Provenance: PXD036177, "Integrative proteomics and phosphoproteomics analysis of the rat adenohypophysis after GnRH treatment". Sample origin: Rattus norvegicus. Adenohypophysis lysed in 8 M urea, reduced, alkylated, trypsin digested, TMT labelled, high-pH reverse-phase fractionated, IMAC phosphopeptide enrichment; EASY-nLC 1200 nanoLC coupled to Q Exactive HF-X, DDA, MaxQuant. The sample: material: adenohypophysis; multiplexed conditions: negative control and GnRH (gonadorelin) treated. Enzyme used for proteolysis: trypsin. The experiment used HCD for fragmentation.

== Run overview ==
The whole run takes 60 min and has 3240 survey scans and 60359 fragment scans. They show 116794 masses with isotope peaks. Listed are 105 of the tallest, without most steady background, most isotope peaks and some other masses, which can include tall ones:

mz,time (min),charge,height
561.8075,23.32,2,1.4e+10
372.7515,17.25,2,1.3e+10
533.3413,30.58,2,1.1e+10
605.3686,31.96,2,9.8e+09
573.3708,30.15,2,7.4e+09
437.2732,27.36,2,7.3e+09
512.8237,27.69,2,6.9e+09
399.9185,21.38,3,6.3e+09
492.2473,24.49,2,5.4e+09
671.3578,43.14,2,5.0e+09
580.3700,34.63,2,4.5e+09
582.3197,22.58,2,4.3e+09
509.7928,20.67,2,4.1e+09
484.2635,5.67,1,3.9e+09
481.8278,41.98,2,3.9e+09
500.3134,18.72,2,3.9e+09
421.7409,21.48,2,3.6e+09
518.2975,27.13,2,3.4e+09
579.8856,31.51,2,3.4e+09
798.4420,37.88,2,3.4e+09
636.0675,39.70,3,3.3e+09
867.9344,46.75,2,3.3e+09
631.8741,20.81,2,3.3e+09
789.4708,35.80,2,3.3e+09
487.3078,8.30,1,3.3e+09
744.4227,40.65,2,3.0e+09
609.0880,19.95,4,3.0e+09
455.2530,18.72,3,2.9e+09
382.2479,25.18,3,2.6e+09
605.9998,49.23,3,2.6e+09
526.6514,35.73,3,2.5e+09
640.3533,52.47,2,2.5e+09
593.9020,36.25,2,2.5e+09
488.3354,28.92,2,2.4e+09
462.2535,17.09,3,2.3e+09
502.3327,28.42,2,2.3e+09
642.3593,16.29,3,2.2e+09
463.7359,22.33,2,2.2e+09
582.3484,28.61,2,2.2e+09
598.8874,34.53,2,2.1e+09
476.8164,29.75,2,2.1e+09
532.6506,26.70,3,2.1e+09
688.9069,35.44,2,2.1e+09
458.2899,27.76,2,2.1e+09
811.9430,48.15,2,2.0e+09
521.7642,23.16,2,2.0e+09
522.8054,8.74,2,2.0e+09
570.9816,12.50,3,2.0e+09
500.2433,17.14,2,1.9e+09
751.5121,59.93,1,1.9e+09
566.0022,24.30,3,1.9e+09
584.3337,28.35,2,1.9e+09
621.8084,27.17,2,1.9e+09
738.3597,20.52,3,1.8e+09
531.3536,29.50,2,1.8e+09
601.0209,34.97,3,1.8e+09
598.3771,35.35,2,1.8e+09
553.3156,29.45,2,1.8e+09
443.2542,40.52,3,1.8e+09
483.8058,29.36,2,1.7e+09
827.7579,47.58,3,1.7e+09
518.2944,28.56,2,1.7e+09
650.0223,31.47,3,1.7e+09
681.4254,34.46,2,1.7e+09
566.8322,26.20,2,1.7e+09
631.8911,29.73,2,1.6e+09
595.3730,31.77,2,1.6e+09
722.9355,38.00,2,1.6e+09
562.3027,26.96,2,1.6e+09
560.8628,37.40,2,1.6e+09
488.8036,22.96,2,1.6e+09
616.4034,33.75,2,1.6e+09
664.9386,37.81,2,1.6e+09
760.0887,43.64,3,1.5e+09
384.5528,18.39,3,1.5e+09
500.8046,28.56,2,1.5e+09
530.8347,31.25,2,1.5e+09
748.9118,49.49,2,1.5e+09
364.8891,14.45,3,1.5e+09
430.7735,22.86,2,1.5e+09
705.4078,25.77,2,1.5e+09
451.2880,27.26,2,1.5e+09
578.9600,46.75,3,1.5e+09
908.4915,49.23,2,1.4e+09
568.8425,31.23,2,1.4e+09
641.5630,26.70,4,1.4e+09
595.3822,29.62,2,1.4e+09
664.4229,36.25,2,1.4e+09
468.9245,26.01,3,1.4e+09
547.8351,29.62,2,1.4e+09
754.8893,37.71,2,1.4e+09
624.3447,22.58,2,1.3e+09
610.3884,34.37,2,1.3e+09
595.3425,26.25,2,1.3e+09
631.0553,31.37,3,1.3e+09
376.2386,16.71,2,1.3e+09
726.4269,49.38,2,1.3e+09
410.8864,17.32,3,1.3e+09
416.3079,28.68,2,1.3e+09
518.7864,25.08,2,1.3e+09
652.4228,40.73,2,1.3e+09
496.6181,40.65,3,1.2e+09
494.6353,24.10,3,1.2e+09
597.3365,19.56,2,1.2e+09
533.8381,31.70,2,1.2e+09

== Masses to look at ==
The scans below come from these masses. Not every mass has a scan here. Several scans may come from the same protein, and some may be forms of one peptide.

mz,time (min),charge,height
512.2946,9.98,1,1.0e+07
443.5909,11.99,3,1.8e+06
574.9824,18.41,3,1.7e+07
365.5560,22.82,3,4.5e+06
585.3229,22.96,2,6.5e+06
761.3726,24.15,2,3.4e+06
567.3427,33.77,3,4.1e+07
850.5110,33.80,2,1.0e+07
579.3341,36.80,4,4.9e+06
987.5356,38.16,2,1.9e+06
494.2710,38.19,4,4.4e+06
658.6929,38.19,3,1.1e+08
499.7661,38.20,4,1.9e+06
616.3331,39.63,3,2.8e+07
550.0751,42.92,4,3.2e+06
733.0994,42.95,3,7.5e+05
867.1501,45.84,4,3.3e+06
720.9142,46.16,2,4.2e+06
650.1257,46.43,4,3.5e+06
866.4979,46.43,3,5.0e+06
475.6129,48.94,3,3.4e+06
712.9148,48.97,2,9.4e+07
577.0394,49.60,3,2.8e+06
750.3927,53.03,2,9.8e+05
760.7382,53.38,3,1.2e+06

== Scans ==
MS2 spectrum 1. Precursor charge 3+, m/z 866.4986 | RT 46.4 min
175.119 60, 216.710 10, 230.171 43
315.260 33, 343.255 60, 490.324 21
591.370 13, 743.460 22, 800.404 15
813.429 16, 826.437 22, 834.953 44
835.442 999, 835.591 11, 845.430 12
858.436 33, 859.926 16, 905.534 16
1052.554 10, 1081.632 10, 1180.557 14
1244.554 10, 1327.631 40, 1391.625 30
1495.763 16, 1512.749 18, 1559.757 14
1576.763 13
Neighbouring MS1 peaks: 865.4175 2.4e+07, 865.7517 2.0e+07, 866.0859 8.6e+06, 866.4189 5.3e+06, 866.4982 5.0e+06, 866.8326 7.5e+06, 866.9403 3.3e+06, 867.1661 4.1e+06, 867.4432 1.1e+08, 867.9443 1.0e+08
Interpreted peaks:
743.460,y5
230.171,tag ion
First choice: (tmt)-YK(tmt)DGVVTIGC(cam)VGFPNVGK(tmt)
Probability correct: 60%
Source protein: Guanine nucleotide-binding protein-like 1 (Gnl1, Q6MG06), if the peptide is right
Apparently also in the isolation window: (tmt)-IFTNSLM(ox)FGTSDR [z=2] - y1 175.119, b2 490.324, b3 591.370, b6 905.534, y11 1244.554, y12 1391.625, b12 1559.757

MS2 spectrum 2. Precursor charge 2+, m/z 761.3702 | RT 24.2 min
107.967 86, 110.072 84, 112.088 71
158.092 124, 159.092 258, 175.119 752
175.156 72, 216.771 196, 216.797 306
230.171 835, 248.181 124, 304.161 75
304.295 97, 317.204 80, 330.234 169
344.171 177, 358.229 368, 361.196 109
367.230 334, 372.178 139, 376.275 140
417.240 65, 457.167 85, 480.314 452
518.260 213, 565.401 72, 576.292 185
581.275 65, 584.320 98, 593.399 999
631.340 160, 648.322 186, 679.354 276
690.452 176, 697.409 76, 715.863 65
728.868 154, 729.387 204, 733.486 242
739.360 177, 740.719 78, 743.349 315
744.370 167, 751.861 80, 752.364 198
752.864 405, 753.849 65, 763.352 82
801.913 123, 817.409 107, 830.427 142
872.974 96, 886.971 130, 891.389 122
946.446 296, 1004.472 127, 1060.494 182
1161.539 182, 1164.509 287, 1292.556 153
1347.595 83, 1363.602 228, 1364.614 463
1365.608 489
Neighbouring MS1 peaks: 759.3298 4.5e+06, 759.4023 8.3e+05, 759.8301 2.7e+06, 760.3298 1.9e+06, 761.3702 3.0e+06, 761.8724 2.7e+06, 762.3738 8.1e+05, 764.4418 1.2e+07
Interpreted peaks:
175.119,y1
361.196,y2
576.292,y4
891.389,y7
1004.472,y8
1164.509,y9
358.229,b1
518.260,b2
631.340,b3
817.409,b5
946.446,b6
1060.494,b7
1161.539,b8
1347.595,b9
158.092,y1-NH3
344.171,y2-NH3
743.349,b4-NH3
330.234,a1
752.364,p-H2O^2+
752.864,p-NH3^2+
112.088,immonium R-NH3
159.092,immonium W
230.171,tag ion
First choice: (tmt)-QC(cam)IEGENTWR
Probability correct: 99%
Source protein: E3 ubiquitin-protein ligase (Hectd1, D3ZLS5)

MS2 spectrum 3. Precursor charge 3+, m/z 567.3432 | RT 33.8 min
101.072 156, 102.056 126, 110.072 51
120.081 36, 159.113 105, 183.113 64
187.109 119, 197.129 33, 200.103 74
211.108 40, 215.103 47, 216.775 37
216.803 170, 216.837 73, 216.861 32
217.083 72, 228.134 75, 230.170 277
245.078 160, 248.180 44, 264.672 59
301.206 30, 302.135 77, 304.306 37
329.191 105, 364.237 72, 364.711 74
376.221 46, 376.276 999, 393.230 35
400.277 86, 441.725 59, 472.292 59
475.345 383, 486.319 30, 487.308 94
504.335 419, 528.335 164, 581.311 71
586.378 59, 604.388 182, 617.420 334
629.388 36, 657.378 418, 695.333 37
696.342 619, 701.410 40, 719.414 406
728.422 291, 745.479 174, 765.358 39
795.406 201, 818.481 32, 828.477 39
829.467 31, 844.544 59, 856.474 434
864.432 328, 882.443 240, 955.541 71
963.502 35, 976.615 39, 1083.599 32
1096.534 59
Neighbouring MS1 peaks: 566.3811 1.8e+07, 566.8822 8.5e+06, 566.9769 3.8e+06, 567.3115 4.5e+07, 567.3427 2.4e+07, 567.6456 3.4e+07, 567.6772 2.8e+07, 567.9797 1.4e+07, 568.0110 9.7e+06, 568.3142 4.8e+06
Interpreted peaks:
376.276,y1
504.335,y2
617.420,y3
745.479,y4
844.544,y5
400.277,b2
528.335,b3
657.378,b4
728.422,b5
856.474,b6
955.541,b7
1083.599,b8
487.308,y2-NH3
828.477,a6
200.103,internal AQ
228.134,internal QV
101.072,immonium Q
102.056,immonium E
230.170,tag ion
First choice: (tmt)-GIQEAQVQLQK(tmt)
Probability correct: 99%
Source protein: Pyridoxal-dependent decarboxylase domain-containing protein 1 (Pdxdc1, A0A1W2Q6L1)

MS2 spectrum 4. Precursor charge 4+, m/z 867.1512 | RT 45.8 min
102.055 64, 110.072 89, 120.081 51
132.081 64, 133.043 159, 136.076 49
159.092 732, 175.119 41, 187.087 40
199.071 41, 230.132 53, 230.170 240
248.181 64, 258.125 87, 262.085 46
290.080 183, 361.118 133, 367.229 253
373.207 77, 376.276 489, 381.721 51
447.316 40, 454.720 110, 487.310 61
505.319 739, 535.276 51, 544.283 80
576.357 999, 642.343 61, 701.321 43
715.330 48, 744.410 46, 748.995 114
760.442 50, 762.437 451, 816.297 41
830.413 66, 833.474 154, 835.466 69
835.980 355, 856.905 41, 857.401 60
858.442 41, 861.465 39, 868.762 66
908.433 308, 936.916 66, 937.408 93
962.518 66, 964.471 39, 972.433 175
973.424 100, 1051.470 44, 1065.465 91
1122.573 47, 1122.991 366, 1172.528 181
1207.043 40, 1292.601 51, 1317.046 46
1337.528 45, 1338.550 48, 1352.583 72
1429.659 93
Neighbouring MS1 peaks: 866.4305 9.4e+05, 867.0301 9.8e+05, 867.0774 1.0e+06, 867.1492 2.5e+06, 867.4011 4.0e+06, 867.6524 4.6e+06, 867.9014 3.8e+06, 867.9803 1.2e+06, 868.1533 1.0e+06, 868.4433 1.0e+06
Interpreted peaks:
376.276,y1
505.319,y2
576.357,y3
762.437,y4
381.721,y4^2+
833.474,y5
962.518,y6
367.229,b1
908.433,b6
454.720,b6^2+
1292.601,b10
1429.659,b11
715.330,b11^2+
856.905,b13^2+
936.916,b14^2+
972.433,b15^2+
1065.465,b16^2+
1122.991,b17^2+
748.995,b17^3+
1172.528,b18^2+
1317.046,b20^2+
1352.583,b21^2+
487.310,y2-H2O
373.207,y4-NH3^2+
258.125,internal AW
262.085,internal C(cam)E-CO
290.080,internal C(cam)E
361.118,internal C(cam)EA
102.055,immonium E
110.072,immonium H
133.043,immonium C(cam)
159.092,immonium W
230.170,tag ion
857.401,b13^2+ isotope
First choice: (tmt)-HPEAEDPSAEHPWC(cam)AWDVC(cam)EAWAEK(tmt)
Probability correct: 99%
Source protein: Guanine nucleotide-binding protein-like 1 (Gnl1, Q6MG06)

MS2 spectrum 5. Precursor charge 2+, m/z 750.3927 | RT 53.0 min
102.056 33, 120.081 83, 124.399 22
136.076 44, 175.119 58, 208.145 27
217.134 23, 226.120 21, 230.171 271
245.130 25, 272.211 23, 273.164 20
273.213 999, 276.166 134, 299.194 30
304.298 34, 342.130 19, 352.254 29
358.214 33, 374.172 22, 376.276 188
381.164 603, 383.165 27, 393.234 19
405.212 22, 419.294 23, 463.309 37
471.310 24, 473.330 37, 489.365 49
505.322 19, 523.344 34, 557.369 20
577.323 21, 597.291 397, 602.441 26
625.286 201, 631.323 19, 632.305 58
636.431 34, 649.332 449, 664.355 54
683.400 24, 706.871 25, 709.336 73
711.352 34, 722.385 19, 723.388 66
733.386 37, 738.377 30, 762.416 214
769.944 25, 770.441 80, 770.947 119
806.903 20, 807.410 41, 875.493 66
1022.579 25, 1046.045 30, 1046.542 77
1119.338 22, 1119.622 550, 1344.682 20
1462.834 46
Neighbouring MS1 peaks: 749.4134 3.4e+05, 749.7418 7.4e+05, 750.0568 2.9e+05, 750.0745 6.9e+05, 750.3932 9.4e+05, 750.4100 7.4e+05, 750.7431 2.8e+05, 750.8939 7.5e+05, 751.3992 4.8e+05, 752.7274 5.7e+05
Interpreted peaks:
175.119,y1
276.166,y2
405.212,y3
649.332,y5
762.416,y6
875.493,y7
1119.622,y9
381.164,b1
625.286,b3
738.377,b4
631.323,y5-H2O
632.305,y5-NH3
597.291,a3
217.134,internal PF-CO
245.130,internal PF
358.214,internal PFL
374.172,internal PFE
102.056,immonium E
120.081,immonium F
230.171,tag ion
First choice: (tmt)-C(triox)PFLIPFETR
Probability correct: 90%
Source protein: E3 ubiquitin-protein ligase (Hectd1, D3ZLS5)

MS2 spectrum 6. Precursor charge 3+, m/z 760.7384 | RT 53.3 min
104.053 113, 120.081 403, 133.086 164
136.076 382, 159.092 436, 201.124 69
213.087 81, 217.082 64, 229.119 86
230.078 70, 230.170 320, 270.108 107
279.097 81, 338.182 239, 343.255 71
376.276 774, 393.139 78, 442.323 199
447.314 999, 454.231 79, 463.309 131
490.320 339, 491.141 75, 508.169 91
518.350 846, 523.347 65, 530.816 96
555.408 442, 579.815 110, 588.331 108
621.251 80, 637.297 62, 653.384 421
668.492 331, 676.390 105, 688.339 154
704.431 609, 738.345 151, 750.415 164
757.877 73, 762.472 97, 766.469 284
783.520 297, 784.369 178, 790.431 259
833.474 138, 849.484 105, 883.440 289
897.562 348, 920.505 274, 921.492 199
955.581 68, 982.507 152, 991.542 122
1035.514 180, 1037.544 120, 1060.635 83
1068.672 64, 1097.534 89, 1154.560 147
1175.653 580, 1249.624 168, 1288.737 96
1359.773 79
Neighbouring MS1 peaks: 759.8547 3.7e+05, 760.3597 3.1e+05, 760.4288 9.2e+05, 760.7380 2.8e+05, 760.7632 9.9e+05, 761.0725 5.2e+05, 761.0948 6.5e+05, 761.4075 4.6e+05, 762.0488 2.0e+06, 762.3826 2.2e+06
Interpreted peaks:
376.276,y1
490.320,y2
653.384,y3
766.469,y4
637.297,b3
784.369,b4
883.440,b5
982.507,b6
1097.534,b7
1154.560,b8
120.081,immonium F
136.076,immonium Y
230.170,tag ion
First choice: (tmt)-YEDFVVDGFNVLYNK(tmt)
Probability correct: 99%
Source protein: Pyridoxal-dependent decarboxylase domain-containing protein 1 (Pdxdc1, A0A1W2Q6L1)
Apparently also in the isolation window: (tmt)-LVILDNYDLASEWAAK(tmt) [z=3] - b2 442.323, y2 447.314, y3 518.350, b3 555.408, b4 668.492, y4 704.431, b5 783.520, y5 833.474, b6 897.562, y6 920.505, y7 991.542, b8 1175.653, b9 1288.737, b10 1359.773

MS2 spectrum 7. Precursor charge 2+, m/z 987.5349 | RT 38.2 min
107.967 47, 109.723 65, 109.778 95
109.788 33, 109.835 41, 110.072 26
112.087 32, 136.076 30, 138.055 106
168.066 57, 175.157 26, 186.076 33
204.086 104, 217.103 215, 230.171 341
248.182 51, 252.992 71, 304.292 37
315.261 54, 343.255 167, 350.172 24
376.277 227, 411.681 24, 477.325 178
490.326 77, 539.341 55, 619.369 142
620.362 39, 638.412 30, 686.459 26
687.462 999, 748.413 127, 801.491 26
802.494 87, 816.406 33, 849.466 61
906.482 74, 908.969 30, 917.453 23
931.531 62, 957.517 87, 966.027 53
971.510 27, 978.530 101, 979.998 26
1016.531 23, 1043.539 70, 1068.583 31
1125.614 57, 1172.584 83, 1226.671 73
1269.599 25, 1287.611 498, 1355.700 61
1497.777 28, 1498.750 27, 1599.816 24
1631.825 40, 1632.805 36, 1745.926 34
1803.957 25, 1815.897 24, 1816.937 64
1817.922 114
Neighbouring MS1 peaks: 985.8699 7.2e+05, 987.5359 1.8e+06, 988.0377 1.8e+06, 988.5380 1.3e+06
Interpreted peaks:
376.277,y1
477.325,y2
687.462,y4
802.494,y5
931.531,y6
1068.583,y7
1125.614,y8
1226.671,y9
1355.700,y10
1631.825,y12
816.406,y12^2+
343.255,b1
490.326,b2
619.369,b3
748.413,b4
849.466,b5
906.482,b6
1043.539,b7
1172.584,b8
1287.611,b9
1269.599,b9-H2O
315.261,a1
978.530,p-H2O^2+
110.072,immonium H
230.171,tag ion
First choice: (tmt)-LFEETGHEDPITK(tmt)
Probability correct: 99%
Source protein: Prolyl endopeptidase-like (Prepl, Q5HZA6)

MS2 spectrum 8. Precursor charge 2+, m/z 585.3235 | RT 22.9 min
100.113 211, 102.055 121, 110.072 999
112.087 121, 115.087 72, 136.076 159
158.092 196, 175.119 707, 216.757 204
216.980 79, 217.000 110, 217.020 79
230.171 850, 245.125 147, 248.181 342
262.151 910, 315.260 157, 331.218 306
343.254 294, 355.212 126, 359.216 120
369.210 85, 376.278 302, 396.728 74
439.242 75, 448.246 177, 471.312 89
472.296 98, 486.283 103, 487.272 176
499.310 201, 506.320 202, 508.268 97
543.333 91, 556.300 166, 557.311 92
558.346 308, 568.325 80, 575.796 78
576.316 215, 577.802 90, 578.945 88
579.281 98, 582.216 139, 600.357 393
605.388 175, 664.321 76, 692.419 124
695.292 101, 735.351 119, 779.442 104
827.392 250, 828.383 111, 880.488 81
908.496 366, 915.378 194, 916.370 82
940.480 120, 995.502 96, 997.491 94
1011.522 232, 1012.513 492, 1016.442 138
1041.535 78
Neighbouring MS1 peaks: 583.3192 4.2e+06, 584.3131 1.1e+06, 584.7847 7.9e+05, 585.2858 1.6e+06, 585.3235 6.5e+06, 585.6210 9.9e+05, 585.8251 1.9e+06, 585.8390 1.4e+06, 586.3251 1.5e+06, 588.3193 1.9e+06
Interpreted peaks:
175.119,y1
262.151,y2
664.321,y6
827.392,y7
343.254,b1
506.320,b2
605.388,b3
692.419,b4
908.496,b6
158.092,y1-NH3
245.125,y2-NH3
315.260,a1
576.316,p-H2O^2+
102.055,immonium E
112.087,immonium R-NH3
136.076,immonium Y
230.171,tag ion
First choice: (tmt)-LYVSSESR
Probability correct: 99%
Source protein: Tyrosine-protein kinase (Q2PYT3)
Apparently also in the isolation window: (tmt)-ELAGHTGYLSC(cam)C(cam)R [z=3] - b2 472.296, b3 543.333, y4 582.216, b4 600.357, y7 915.378

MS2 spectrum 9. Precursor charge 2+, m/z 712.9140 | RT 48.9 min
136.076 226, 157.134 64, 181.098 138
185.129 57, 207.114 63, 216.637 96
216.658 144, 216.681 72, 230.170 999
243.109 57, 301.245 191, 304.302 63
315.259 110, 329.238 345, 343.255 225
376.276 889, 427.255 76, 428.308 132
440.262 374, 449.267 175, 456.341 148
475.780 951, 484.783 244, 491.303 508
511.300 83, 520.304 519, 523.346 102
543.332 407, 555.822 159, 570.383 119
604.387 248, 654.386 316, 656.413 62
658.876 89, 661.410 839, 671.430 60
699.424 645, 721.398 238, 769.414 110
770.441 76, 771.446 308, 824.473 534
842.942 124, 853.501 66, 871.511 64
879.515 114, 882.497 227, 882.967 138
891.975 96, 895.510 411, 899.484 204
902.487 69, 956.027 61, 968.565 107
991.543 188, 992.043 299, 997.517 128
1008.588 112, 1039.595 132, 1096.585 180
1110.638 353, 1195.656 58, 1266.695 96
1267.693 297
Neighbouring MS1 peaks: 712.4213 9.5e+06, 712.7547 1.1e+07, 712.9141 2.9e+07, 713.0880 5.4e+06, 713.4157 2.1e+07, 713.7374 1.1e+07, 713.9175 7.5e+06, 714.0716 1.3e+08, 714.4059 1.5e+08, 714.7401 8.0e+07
Interpreted peaks:
376.276,y1
523.346,y2
654.386,y3
769.414,y4
882.497,y5
997.517,y6
1096.585,y7
329.238,b1
428.308,b2
543.332,b3
656.413,b4
771.446,b5
902.487,b6
301.245,a1
230.170,tag ion
First choice: (tmt)-VVDLDMFK(tmt)
Probability correct: 99%
Source protein: Prolyl endopeptidase-like (Prepl, Q5HZA6)

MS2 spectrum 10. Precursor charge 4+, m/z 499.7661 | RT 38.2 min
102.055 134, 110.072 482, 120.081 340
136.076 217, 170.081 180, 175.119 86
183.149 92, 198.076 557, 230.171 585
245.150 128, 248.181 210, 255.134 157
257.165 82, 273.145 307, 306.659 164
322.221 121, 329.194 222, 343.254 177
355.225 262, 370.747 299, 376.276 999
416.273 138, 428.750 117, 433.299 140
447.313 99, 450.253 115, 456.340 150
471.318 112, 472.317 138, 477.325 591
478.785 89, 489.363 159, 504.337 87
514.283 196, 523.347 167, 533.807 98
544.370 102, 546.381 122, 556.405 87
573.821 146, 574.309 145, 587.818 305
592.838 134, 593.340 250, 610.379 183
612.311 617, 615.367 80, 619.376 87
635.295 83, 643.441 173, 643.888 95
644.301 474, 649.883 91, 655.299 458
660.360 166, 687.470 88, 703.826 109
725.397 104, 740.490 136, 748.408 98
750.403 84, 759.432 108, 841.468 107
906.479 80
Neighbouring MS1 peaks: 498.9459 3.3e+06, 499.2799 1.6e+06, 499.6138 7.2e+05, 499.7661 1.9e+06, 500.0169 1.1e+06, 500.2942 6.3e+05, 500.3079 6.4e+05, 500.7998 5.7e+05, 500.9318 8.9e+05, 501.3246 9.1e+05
Relative to scan 7, the neutral mass is about 21.98 Da heavier. Recurring here: scan 7's b1, b4, b6, y1 and y2.
Interpreted peaks:
376.276,y1
477.325,y2
343.254,b1
748.408,b4
906.479,b6
655.299,b9^2+
703.826,b10^2+
472.317,b2-H2O
102.055,immonium E
110.072,immonium H
120.081,immonium F
230.171,tag ion
First choice: (tmt)-LFEETGHEDPITK(tmt) + a sodium ion in place of a proton (+21.982 Da) (site open)
Probability correct: 90%
Source protein: Prolyl endopeptidase-like (Prepl, Q5HZA6)

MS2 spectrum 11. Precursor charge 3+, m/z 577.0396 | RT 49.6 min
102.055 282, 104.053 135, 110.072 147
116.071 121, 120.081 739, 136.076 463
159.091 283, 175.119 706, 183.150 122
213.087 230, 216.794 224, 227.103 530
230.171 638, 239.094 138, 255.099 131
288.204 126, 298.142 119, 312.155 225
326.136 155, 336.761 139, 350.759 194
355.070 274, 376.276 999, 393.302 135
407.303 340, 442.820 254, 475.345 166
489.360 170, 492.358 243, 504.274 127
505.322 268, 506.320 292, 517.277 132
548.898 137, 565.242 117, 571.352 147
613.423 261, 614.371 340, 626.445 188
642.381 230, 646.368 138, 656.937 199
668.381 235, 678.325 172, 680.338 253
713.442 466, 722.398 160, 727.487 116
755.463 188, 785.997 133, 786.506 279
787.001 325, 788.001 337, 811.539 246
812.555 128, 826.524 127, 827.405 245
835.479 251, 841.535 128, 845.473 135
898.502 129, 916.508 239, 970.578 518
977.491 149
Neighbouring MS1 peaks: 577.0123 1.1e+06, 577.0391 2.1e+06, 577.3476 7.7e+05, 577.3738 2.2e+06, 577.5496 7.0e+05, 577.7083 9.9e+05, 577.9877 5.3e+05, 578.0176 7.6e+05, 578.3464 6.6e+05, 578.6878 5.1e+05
Interpreted peaks:
175.119,y1
504.274,y4
845.473,y7
916.508,y8
350.759,b2^2+
407.303,b3^2+
442.820,b4^2+
492.358,b5^2+
548.898,b6^2+
613.423,b7^2+
656.937,b8^2+
898.502,y8-H2O
102.055,immonium E
230.171,tag ion
First choice: (tmt)-K(tmt)LIAVLESIER
Probability correct: 99%
Source protein: E3 ubiquitin-protein ligase (Hectd1, D3ZLS5)

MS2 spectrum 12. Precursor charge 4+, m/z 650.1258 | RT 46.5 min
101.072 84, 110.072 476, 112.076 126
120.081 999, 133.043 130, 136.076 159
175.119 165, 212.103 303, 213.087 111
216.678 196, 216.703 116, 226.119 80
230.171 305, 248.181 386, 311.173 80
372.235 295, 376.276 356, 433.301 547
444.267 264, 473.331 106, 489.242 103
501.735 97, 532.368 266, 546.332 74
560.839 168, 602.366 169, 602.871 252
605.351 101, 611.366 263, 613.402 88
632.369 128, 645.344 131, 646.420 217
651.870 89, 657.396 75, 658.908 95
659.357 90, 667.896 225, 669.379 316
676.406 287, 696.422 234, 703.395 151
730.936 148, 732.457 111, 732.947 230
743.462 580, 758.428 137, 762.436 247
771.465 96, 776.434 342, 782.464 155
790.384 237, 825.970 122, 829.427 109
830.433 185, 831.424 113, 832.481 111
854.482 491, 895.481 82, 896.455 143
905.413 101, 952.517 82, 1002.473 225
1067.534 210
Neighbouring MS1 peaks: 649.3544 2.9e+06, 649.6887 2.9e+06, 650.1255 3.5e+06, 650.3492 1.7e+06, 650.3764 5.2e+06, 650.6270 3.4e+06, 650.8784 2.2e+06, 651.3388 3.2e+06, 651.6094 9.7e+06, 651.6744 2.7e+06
Interpreted peaks:
376.276,y1
433.301,y2
532.368,y3
743.462,y5
372.235,y5^2+
560.839,b6^2+
611.366,b7^2+
696.422,b9^2+
776.434,b10^2+
825.970,b11^2+
854.482,b12^2+
602.366,b7-H2O^2+
658.908,b8-H2O^2+
212.103,internal PN
311.173,internal PNV
120.081,immonium F
133.043,immonium C(cam)
136.076,immonium Y
230.171,tag ion
First choice: (tmt)-YK(tmt)DGVVTIGC(cam)VGFPNVGK(tmt)
Probability correct: 99%
Source protein: Guanine nucleotide-binding protein-like 1 (Gnl1, Q6MG06)

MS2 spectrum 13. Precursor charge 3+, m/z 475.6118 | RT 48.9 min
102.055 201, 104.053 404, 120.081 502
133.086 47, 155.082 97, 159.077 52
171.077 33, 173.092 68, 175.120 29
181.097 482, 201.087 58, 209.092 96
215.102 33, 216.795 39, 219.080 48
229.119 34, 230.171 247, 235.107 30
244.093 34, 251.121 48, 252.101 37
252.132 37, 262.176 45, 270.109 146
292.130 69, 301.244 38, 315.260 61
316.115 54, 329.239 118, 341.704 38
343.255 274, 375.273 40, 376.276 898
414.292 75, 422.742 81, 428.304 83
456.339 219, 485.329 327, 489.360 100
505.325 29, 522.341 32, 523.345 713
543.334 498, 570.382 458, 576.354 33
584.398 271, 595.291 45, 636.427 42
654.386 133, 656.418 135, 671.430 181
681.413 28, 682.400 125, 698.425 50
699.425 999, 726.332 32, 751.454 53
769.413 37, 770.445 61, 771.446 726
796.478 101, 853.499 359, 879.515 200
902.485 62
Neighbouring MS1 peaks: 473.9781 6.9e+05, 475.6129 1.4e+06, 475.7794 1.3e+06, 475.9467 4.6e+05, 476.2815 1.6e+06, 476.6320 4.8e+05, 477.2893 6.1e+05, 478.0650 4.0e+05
The same neutral mass as scan 9, at another charge and at about the same time. The peaks in common include that scan's b3, b4, b5, b6, y1, y2, y3 and y4.
Interpreted peaks:
376.276,y1
523.345,y2
262.176,y2^2+
654.386,y3
769.413,y4
329.239,b1
428.304,b2
543.334,b3
656.418,b4
771.446,b5
902.485,b6
301.244,a1
215.102,internal VD
229.119,internal DL
104.053,immonium M
120.081,immonium F
230.171,tag ion
First choice: (tmt)-VVDLDMFK(tmt)
Probability correct: 99%
Source protein: Prolyl endopeptidase-like (Prepl, Q5HZA6)

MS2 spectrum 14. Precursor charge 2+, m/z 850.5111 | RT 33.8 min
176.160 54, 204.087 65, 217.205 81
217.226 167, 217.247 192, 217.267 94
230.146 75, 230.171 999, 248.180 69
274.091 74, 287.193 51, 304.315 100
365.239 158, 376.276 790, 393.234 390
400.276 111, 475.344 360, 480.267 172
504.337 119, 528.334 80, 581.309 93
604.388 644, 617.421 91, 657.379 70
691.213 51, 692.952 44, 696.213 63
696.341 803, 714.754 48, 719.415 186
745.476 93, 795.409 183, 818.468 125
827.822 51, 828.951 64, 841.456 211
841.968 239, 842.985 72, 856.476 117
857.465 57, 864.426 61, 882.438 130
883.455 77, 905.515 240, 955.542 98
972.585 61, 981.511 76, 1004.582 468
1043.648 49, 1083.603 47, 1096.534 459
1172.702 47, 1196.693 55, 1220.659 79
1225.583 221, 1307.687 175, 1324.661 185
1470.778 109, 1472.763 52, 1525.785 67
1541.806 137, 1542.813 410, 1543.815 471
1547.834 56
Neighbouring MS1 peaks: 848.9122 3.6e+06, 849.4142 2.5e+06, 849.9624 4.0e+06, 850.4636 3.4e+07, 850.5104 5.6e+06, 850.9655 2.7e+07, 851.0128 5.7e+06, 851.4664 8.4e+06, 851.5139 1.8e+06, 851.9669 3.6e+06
Same neutral mass as scan 3, at another charge and at about the same time. Recurring here: that scan's b4, b6, b7, b8, y1, y2, y3 and y4.
Interpreted peaks:
376.276,y1
504.337,y2
617.421,y3
745.476,y4
1043.648,y7
1172.702,y8
287.193,b1
400.276,b2
528.334,b3
657.379,b4
856.476,b6
955.542,b7
1083.603,b8
1196.693,b9
230.171,tag ion
First choice: (tmt)-GIQEAQVQLQK(tmt)
Probability correct: 99%
Source protein: Pyridoxal-dependent decarboxylase domain-containing protein 1 (Pdxdc1, A0A1W2Q6L1)

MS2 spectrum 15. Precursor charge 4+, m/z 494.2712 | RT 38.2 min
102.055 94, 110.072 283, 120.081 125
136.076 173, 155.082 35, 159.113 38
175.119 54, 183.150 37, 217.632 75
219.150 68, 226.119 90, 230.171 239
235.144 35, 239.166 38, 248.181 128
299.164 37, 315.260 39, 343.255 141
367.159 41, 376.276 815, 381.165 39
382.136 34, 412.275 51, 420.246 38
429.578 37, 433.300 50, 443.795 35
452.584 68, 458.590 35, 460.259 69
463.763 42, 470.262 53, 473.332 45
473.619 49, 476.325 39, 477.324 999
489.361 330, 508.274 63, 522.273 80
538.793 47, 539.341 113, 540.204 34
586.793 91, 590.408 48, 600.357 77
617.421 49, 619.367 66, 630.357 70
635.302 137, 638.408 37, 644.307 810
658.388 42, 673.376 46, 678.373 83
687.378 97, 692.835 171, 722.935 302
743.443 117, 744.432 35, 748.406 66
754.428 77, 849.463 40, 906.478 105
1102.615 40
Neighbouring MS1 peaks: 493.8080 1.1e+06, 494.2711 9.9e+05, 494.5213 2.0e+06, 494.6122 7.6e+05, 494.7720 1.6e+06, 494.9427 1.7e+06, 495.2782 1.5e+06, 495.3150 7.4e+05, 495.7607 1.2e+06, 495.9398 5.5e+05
Same neutral mass as scan 7, at another charge and at about the same time. Recurring here: that scan's b1, b3, b4, b5, b6, y1 and y2.
Interpreted peaks:
376.276,y1
477.324,y2
239.166,y2^2+
590.408,y3
343.255,b1
619.367,b3
748.406,b4
849.463,b5
906.478,b6
522.273,b7^2+
586.793,b8^2+
644.307,b9^2+
692.835,b10^2+
635.302,b9-H2O^2+
315.260,a1
382.136,internal HED
102.055,immonium E
110.072,immonium H
120.081,immonium F
230.171,tag ion
First choice: (tmt)-LFEETGHEDPITK(tmt)
Probability correct: 99%
Source protein: Prolyl endopeptidase-like (Prepl, Q5HZA6)

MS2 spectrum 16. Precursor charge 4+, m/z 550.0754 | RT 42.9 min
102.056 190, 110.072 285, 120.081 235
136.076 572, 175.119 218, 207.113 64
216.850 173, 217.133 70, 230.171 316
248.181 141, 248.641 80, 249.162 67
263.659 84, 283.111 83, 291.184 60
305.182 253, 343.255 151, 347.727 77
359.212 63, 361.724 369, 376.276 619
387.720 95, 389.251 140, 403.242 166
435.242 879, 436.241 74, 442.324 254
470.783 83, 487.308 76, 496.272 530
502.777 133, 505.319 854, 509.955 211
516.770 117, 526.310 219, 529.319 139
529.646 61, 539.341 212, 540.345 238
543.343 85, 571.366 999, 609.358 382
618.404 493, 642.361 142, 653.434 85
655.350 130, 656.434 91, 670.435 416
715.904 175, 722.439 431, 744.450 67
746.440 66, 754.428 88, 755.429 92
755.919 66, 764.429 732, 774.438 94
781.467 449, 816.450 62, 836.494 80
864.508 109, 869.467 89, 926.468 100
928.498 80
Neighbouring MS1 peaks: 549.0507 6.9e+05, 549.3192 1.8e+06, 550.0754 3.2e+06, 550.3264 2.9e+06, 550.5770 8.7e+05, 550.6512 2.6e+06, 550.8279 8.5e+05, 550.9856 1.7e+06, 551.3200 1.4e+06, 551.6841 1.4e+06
Interpreted peaks:
175.119,y1
389.251,y3
526.310,y4
263.659,y4^2+
655.350,y5
754.428,y6
926.468,y8
715.904,y10^2+
764.429,y11^2+
509.955,y11^3+
343.255,b1
442.324,b2
571.366,b3
670.435,b4
722.439,b9^2+
836.494,b11^2+
755.429,y11-H2O^2+
755.919,y11-NH3^2+
774.438,internal PFK(tmt)GD
102.056,immonium E
110.072,immonium H
120.081,immonium F
230.171,tag ion
First choice: (tmt)-IVEVPFK(tmt)GDVEHTIR
Probability correct: 99%
Source protein: GMP reductase (Gmpr2, A0A0G2JX25)
Apparently also in the isolation window: (tmt)-EHLLM(ox)YLEK(tmt) [z=3] - y1 376.276, b2 496.272, y2 505.319, b3 609.358, y3 618.404, y4 781.467, y5 928.498

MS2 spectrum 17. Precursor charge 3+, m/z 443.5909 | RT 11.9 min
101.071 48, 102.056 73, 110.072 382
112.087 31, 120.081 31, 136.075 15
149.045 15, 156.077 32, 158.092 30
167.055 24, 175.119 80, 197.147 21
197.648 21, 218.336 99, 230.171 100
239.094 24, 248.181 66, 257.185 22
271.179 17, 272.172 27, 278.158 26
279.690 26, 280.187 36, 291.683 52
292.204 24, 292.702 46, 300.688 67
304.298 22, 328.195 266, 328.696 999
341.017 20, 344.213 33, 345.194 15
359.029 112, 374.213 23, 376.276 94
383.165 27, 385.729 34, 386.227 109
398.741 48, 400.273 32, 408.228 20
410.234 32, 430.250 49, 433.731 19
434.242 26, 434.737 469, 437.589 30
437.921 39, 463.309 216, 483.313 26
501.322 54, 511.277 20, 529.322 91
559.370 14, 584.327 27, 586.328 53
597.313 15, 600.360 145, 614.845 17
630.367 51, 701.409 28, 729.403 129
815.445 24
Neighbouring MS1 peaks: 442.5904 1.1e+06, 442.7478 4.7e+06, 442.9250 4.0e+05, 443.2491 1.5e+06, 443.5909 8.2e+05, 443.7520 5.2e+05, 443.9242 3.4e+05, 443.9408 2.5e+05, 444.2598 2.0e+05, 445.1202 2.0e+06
Interpreted peaks:
376.276,y1
463.309,y2
300.688,y3^2+
430.250,b2
529.322,b3
600.360,b4
729.403,b5
433.731,b6^2+
291.683,y3-H2O^2+
501.322,a3
701.409,a5
437.589,p-H2O^3+
437.921,p-NH3^3+
102.056,immonium E
110.072,immonium H
230.171,tag ion
First choice: (tmt)-EAVAEHSK(tmt)
Probability correct: 99%
Source protein: Prolyl endopeptidase-like (Prepl, Q5HZA6)

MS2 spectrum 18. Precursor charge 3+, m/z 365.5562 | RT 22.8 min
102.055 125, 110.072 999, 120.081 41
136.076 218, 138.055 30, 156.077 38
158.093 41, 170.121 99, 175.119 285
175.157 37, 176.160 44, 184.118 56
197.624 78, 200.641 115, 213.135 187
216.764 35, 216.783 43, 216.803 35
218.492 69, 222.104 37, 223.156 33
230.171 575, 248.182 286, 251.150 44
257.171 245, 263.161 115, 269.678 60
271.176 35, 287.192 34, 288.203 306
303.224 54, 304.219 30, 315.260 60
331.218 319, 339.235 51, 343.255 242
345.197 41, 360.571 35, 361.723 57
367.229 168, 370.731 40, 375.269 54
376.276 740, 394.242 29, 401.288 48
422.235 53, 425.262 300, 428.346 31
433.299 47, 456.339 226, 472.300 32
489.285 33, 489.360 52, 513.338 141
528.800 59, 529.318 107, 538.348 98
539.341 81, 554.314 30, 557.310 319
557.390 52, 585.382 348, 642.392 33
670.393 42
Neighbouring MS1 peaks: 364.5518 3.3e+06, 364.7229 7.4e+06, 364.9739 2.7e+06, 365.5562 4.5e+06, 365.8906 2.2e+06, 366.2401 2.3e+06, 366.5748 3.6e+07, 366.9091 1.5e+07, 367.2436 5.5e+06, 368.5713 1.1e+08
Interpreted peaks:
175.119,y1
288.203,y2
425.262,y3
213.135,y3^2+
538.348,y4
269.678,y4^2+
331.218,b1
557.310,b3
670.393,b4
158.093,y1-NH3
271.176,y2-NH3
303.224,a1
529.318,a3
102.055,immonium E
110.072,immonium H
230.171,tag ion
First choice: (tmt)-TPEIHLR
Probability correct: 99%
Source protein: Intraflagellar transport protein 172 homolog (Ift172, Q9JKU3)

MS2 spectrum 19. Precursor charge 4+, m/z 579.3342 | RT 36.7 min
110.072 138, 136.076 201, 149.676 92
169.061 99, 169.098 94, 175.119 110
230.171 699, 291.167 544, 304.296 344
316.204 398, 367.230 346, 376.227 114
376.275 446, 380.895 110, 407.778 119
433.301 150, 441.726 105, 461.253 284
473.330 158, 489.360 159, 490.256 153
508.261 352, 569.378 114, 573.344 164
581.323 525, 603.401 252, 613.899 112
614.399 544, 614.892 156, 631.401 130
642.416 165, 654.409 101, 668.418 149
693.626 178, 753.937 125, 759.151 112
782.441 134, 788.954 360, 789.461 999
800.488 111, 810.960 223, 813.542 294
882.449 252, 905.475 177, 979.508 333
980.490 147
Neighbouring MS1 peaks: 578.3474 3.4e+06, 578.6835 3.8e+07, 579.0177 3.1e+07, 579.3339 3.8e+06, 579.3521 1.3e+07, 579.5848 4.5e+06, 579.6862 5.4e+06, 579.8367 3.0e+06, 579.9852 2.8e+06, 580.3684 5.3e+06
Interpreted peaks:
175.119,y1
882.449,y7
441.726,y7^2+
979.508,y8
490.256,y8^2+
753.937,y11^2+
782.441,y12^2+
810.960,y13^2+
367.230,b1
581.323,b3
291.167,b3^2+
668.418,b9^2+
110.072,immonium H
136.076,immonium Y
230.171,tag ion
First choice: (tmt)-HVDLGGGLK(tmt)PPGYYVQR
Probability correct: 99%
Source protein: E3 ubiquitin-protein ligase (Hectd1, D3ZLS5)

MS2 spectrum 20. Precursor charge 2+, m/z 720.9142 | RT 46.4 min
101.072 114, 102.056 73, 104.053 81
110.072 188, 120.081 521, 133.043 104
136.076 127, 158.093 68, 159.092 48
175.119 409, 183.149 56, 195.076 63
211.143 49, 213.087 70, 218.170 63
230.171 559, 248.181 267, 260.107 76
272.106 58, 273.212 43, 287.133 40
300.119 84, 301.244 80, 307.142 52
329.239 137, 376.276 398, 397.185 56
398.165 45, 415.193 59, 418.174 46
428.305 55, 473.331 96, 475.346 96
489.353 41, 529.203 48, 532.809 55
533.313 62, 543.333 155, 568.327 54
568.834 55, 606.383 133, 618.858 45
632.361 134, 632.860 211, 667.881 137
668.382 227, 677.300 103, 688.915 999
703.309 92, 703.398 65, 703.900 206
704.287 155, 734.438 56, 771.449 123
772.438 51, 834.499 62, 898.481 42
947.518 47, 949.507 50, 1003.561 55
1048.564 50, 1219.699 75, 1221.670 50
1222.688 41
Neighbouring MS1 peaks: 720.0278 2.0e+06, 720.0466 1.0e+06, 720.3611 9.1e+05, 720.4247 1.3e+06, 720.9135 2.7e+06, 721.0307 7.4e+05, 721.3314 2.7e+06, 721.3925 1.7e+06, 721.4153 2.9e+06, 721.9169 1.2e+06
Relative to scan 13, this peptide measures about 16.00 Da heavier. Recurring here: that scan's b1, b2, b3, b5 and y1.
Interpreted peaks:
376.276,y1
898.481,y5
329.239,b1
428.305,b2
543.333,b3
771.449,b5
606.383,y3-CH4SO
301.244,a1
688.915,p-CH4SO^2+
104.053,immonium M
120.081,immonium F
230.171,tag ion
First choice: (tmt)-VVDLDM(ox)FK(tmt)
Probability correct: 99%
Source protein: Prolyl endopeptidase-like (Prepl, Q5HZA6)

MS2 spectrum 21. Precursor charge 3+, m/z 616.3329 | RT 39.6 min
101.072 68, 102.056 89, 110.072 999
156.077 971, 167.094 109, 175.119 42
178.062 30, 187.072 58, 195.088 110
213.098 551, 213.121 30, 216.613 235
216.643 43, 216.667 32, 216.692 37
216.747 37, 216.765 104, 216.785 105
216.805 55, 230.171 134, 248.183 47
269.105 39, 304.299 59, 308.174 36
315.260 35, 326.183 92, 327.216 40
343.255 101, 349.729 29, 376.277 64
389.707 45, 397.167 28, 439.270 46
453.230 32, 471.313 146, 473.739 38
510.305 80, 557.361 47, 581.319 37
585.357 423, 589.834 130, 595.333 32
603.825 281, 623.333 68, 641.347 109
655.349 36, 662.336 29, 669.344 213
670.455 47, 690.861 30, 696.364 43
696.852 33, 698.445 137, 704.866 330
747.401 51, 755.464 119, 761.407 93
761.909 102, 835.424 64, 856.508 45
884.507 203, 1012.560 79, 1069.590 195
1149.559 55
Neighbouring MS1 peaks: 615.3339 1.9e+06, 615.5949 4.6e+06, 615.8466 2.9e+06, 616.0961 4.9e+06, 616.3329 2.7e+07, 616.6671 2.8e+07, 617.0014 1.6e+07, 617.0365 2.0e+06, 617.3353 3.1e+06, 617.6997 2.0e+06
Interpreted peaks:
156.077,y1
213.098,y2
326.183,y3
439.270,y4
510.305,y5
641.347,y6
389.707,y7^2+
835.424,y8
1149.559,y11
343.255,b1
471.313,b2
585.357,b3
698.445,b4
755.464,b5
884.507,b6
1012.560,b7
1069.590,b8
603.825,b9^2+
669.344,b10^2+
704.866,b11^2+
761.407,b12^2+
195.088,y2-H2O
308.174,y3-H2O
473.739,y9-NH3^2+
315.260,a1
557.361,a3
856.508,a6
187.072,internal GE
269.105,internal HM
397.167,internal GHMA
453.230,internal HMAL
101.072,immonium Q
102.056,immonium E
110.072,immonium H
230.171,tag ion
761.909,b12^2+ isotope
First choice: (tmt)-IQNIGEQGHMALLGH
Probability correct: 99%
Source protein: Pyridoxal-dependent decarboxylase domain-containing protein 1 (Pdxdc1, A0A1W2Q6L1)

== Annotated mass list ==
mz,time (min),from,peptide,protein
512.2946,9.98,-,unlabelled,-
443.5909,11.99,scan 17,(tmt)-EAVAEHSK(tmt),Prepl
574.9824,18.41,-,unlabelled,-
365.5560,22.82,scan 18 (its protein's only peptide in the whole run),(tmt)-TPEIHLR,Ift172 (rests on one peptide)
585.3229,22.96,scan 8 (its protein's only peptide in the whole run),(tmt)-LYVSSESR,Tyrosine-protein kinase (Q2PYT3) (rests on one peptide)
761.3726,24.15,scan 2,(tmt)-QC(cam)IEGENTWR,Hectd1
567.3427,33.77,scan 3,(tmt)-GIQEAQVQLQK(tmt),Pdxdc1
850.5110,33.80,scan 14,(tmt)-GIQEAQVQLQK(tmt),Pdxdc1
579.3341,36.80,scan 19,(tmt)-HVDLGGGLK(tmt)PPGYYVQR,Hectd1
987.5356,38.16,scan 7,(tmt)-LFEETGHEDPITK(tmt),Prepl
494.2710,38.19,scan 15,(tmt)-LFEETGHEDPITK(tmt),Prepl
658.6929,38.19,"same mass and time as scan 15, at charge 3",(tmt)-LFEETGHEDPITK(tmt),Prepl
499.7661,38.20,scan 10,(tmt)-LFEETGHEDPITK(tmt) with a sodium ion in place of a proton (+21.982 Da) (unlocalised),Prepl
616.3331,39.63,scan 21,(tmt)-IQNIGEQGHMALLGH,Pdxdc1
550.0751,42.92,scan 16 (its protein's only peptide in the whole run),(tmt)-IVEVPFK(tmt)GDVEHTIR,Gmpr2 (rests on one peptide)
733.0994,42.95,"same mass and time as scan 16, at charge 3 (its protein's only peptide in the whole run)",(tmt)-IVEVPFK(tmt)GDVEHTIR,Gmpr2 (rests on one peptide)
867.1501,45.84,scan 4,(tmt)-HPEAEDPSAEHPWC(cam)AWDVC(cam)EAWAEK(tmt),Gnl1
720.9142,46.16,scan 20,(tmt)-VVDLDM(ox)FK(tmt),Prepl
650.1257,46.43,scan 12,(tmt)-YK(tmt)DGVVTIGC(cam)VGFPNVGK(tmt),Gnl1
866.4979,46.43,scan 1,(tmt)-YK(tmt)DGVVTIGC(cam)VGFPNVGK(tmt) (uncertain),"Gnl1, if the peptide is right"
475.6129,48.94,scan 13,(tmt)-VVDLDMFK(tmt),Prepl
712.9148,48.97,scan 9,(tmt)-VVDLDMFK(tmt),Prepl
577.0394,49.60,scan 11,(tmt)-K(tmt)LIAVLESIER,Hectd1
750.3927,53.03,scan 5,(tmt)-C(triox)PFLIPFETR,Hectd1
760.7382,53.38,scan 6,(tmt)-YEDFVVDGFNVLYNK(tmt),Pdxdc1

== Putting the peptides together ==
- Scans 2, 5, 11 and 19: 4 peptides of E3 ubiquitin-protein ligase (Hectd1, D3ZLS5). These scans cover residues 877-886, 967-977, 2071-2080 and 2206-2222 of its 2610 residues.
- Scans 3, 6, 14 and 21: 3 peptides of Pyridoxal-dependent decarboxylase domain-containing protein 1 (Pdxdc1, A0A1W2Q6L1). These scans cover residues 82-96, 158-172 and 653-663 of its 820 residues.
- Scans 4 and 12: 2 peptides of Guanine nucleotide-binding protein-like 1 (Gnl1, Q6MG06). These scans cover residues 356-373 and 461-485 of its 607 residues. Scan 1 may belong here too.
- Scans 7, 9, 10, 13, 15, 17 and 20: 3 peptides of Prolyl endopeptidase-like (Prepl, Q5HZA6). These scans cover residues 348-355, 426-438 and 661-668 of its 726 residues.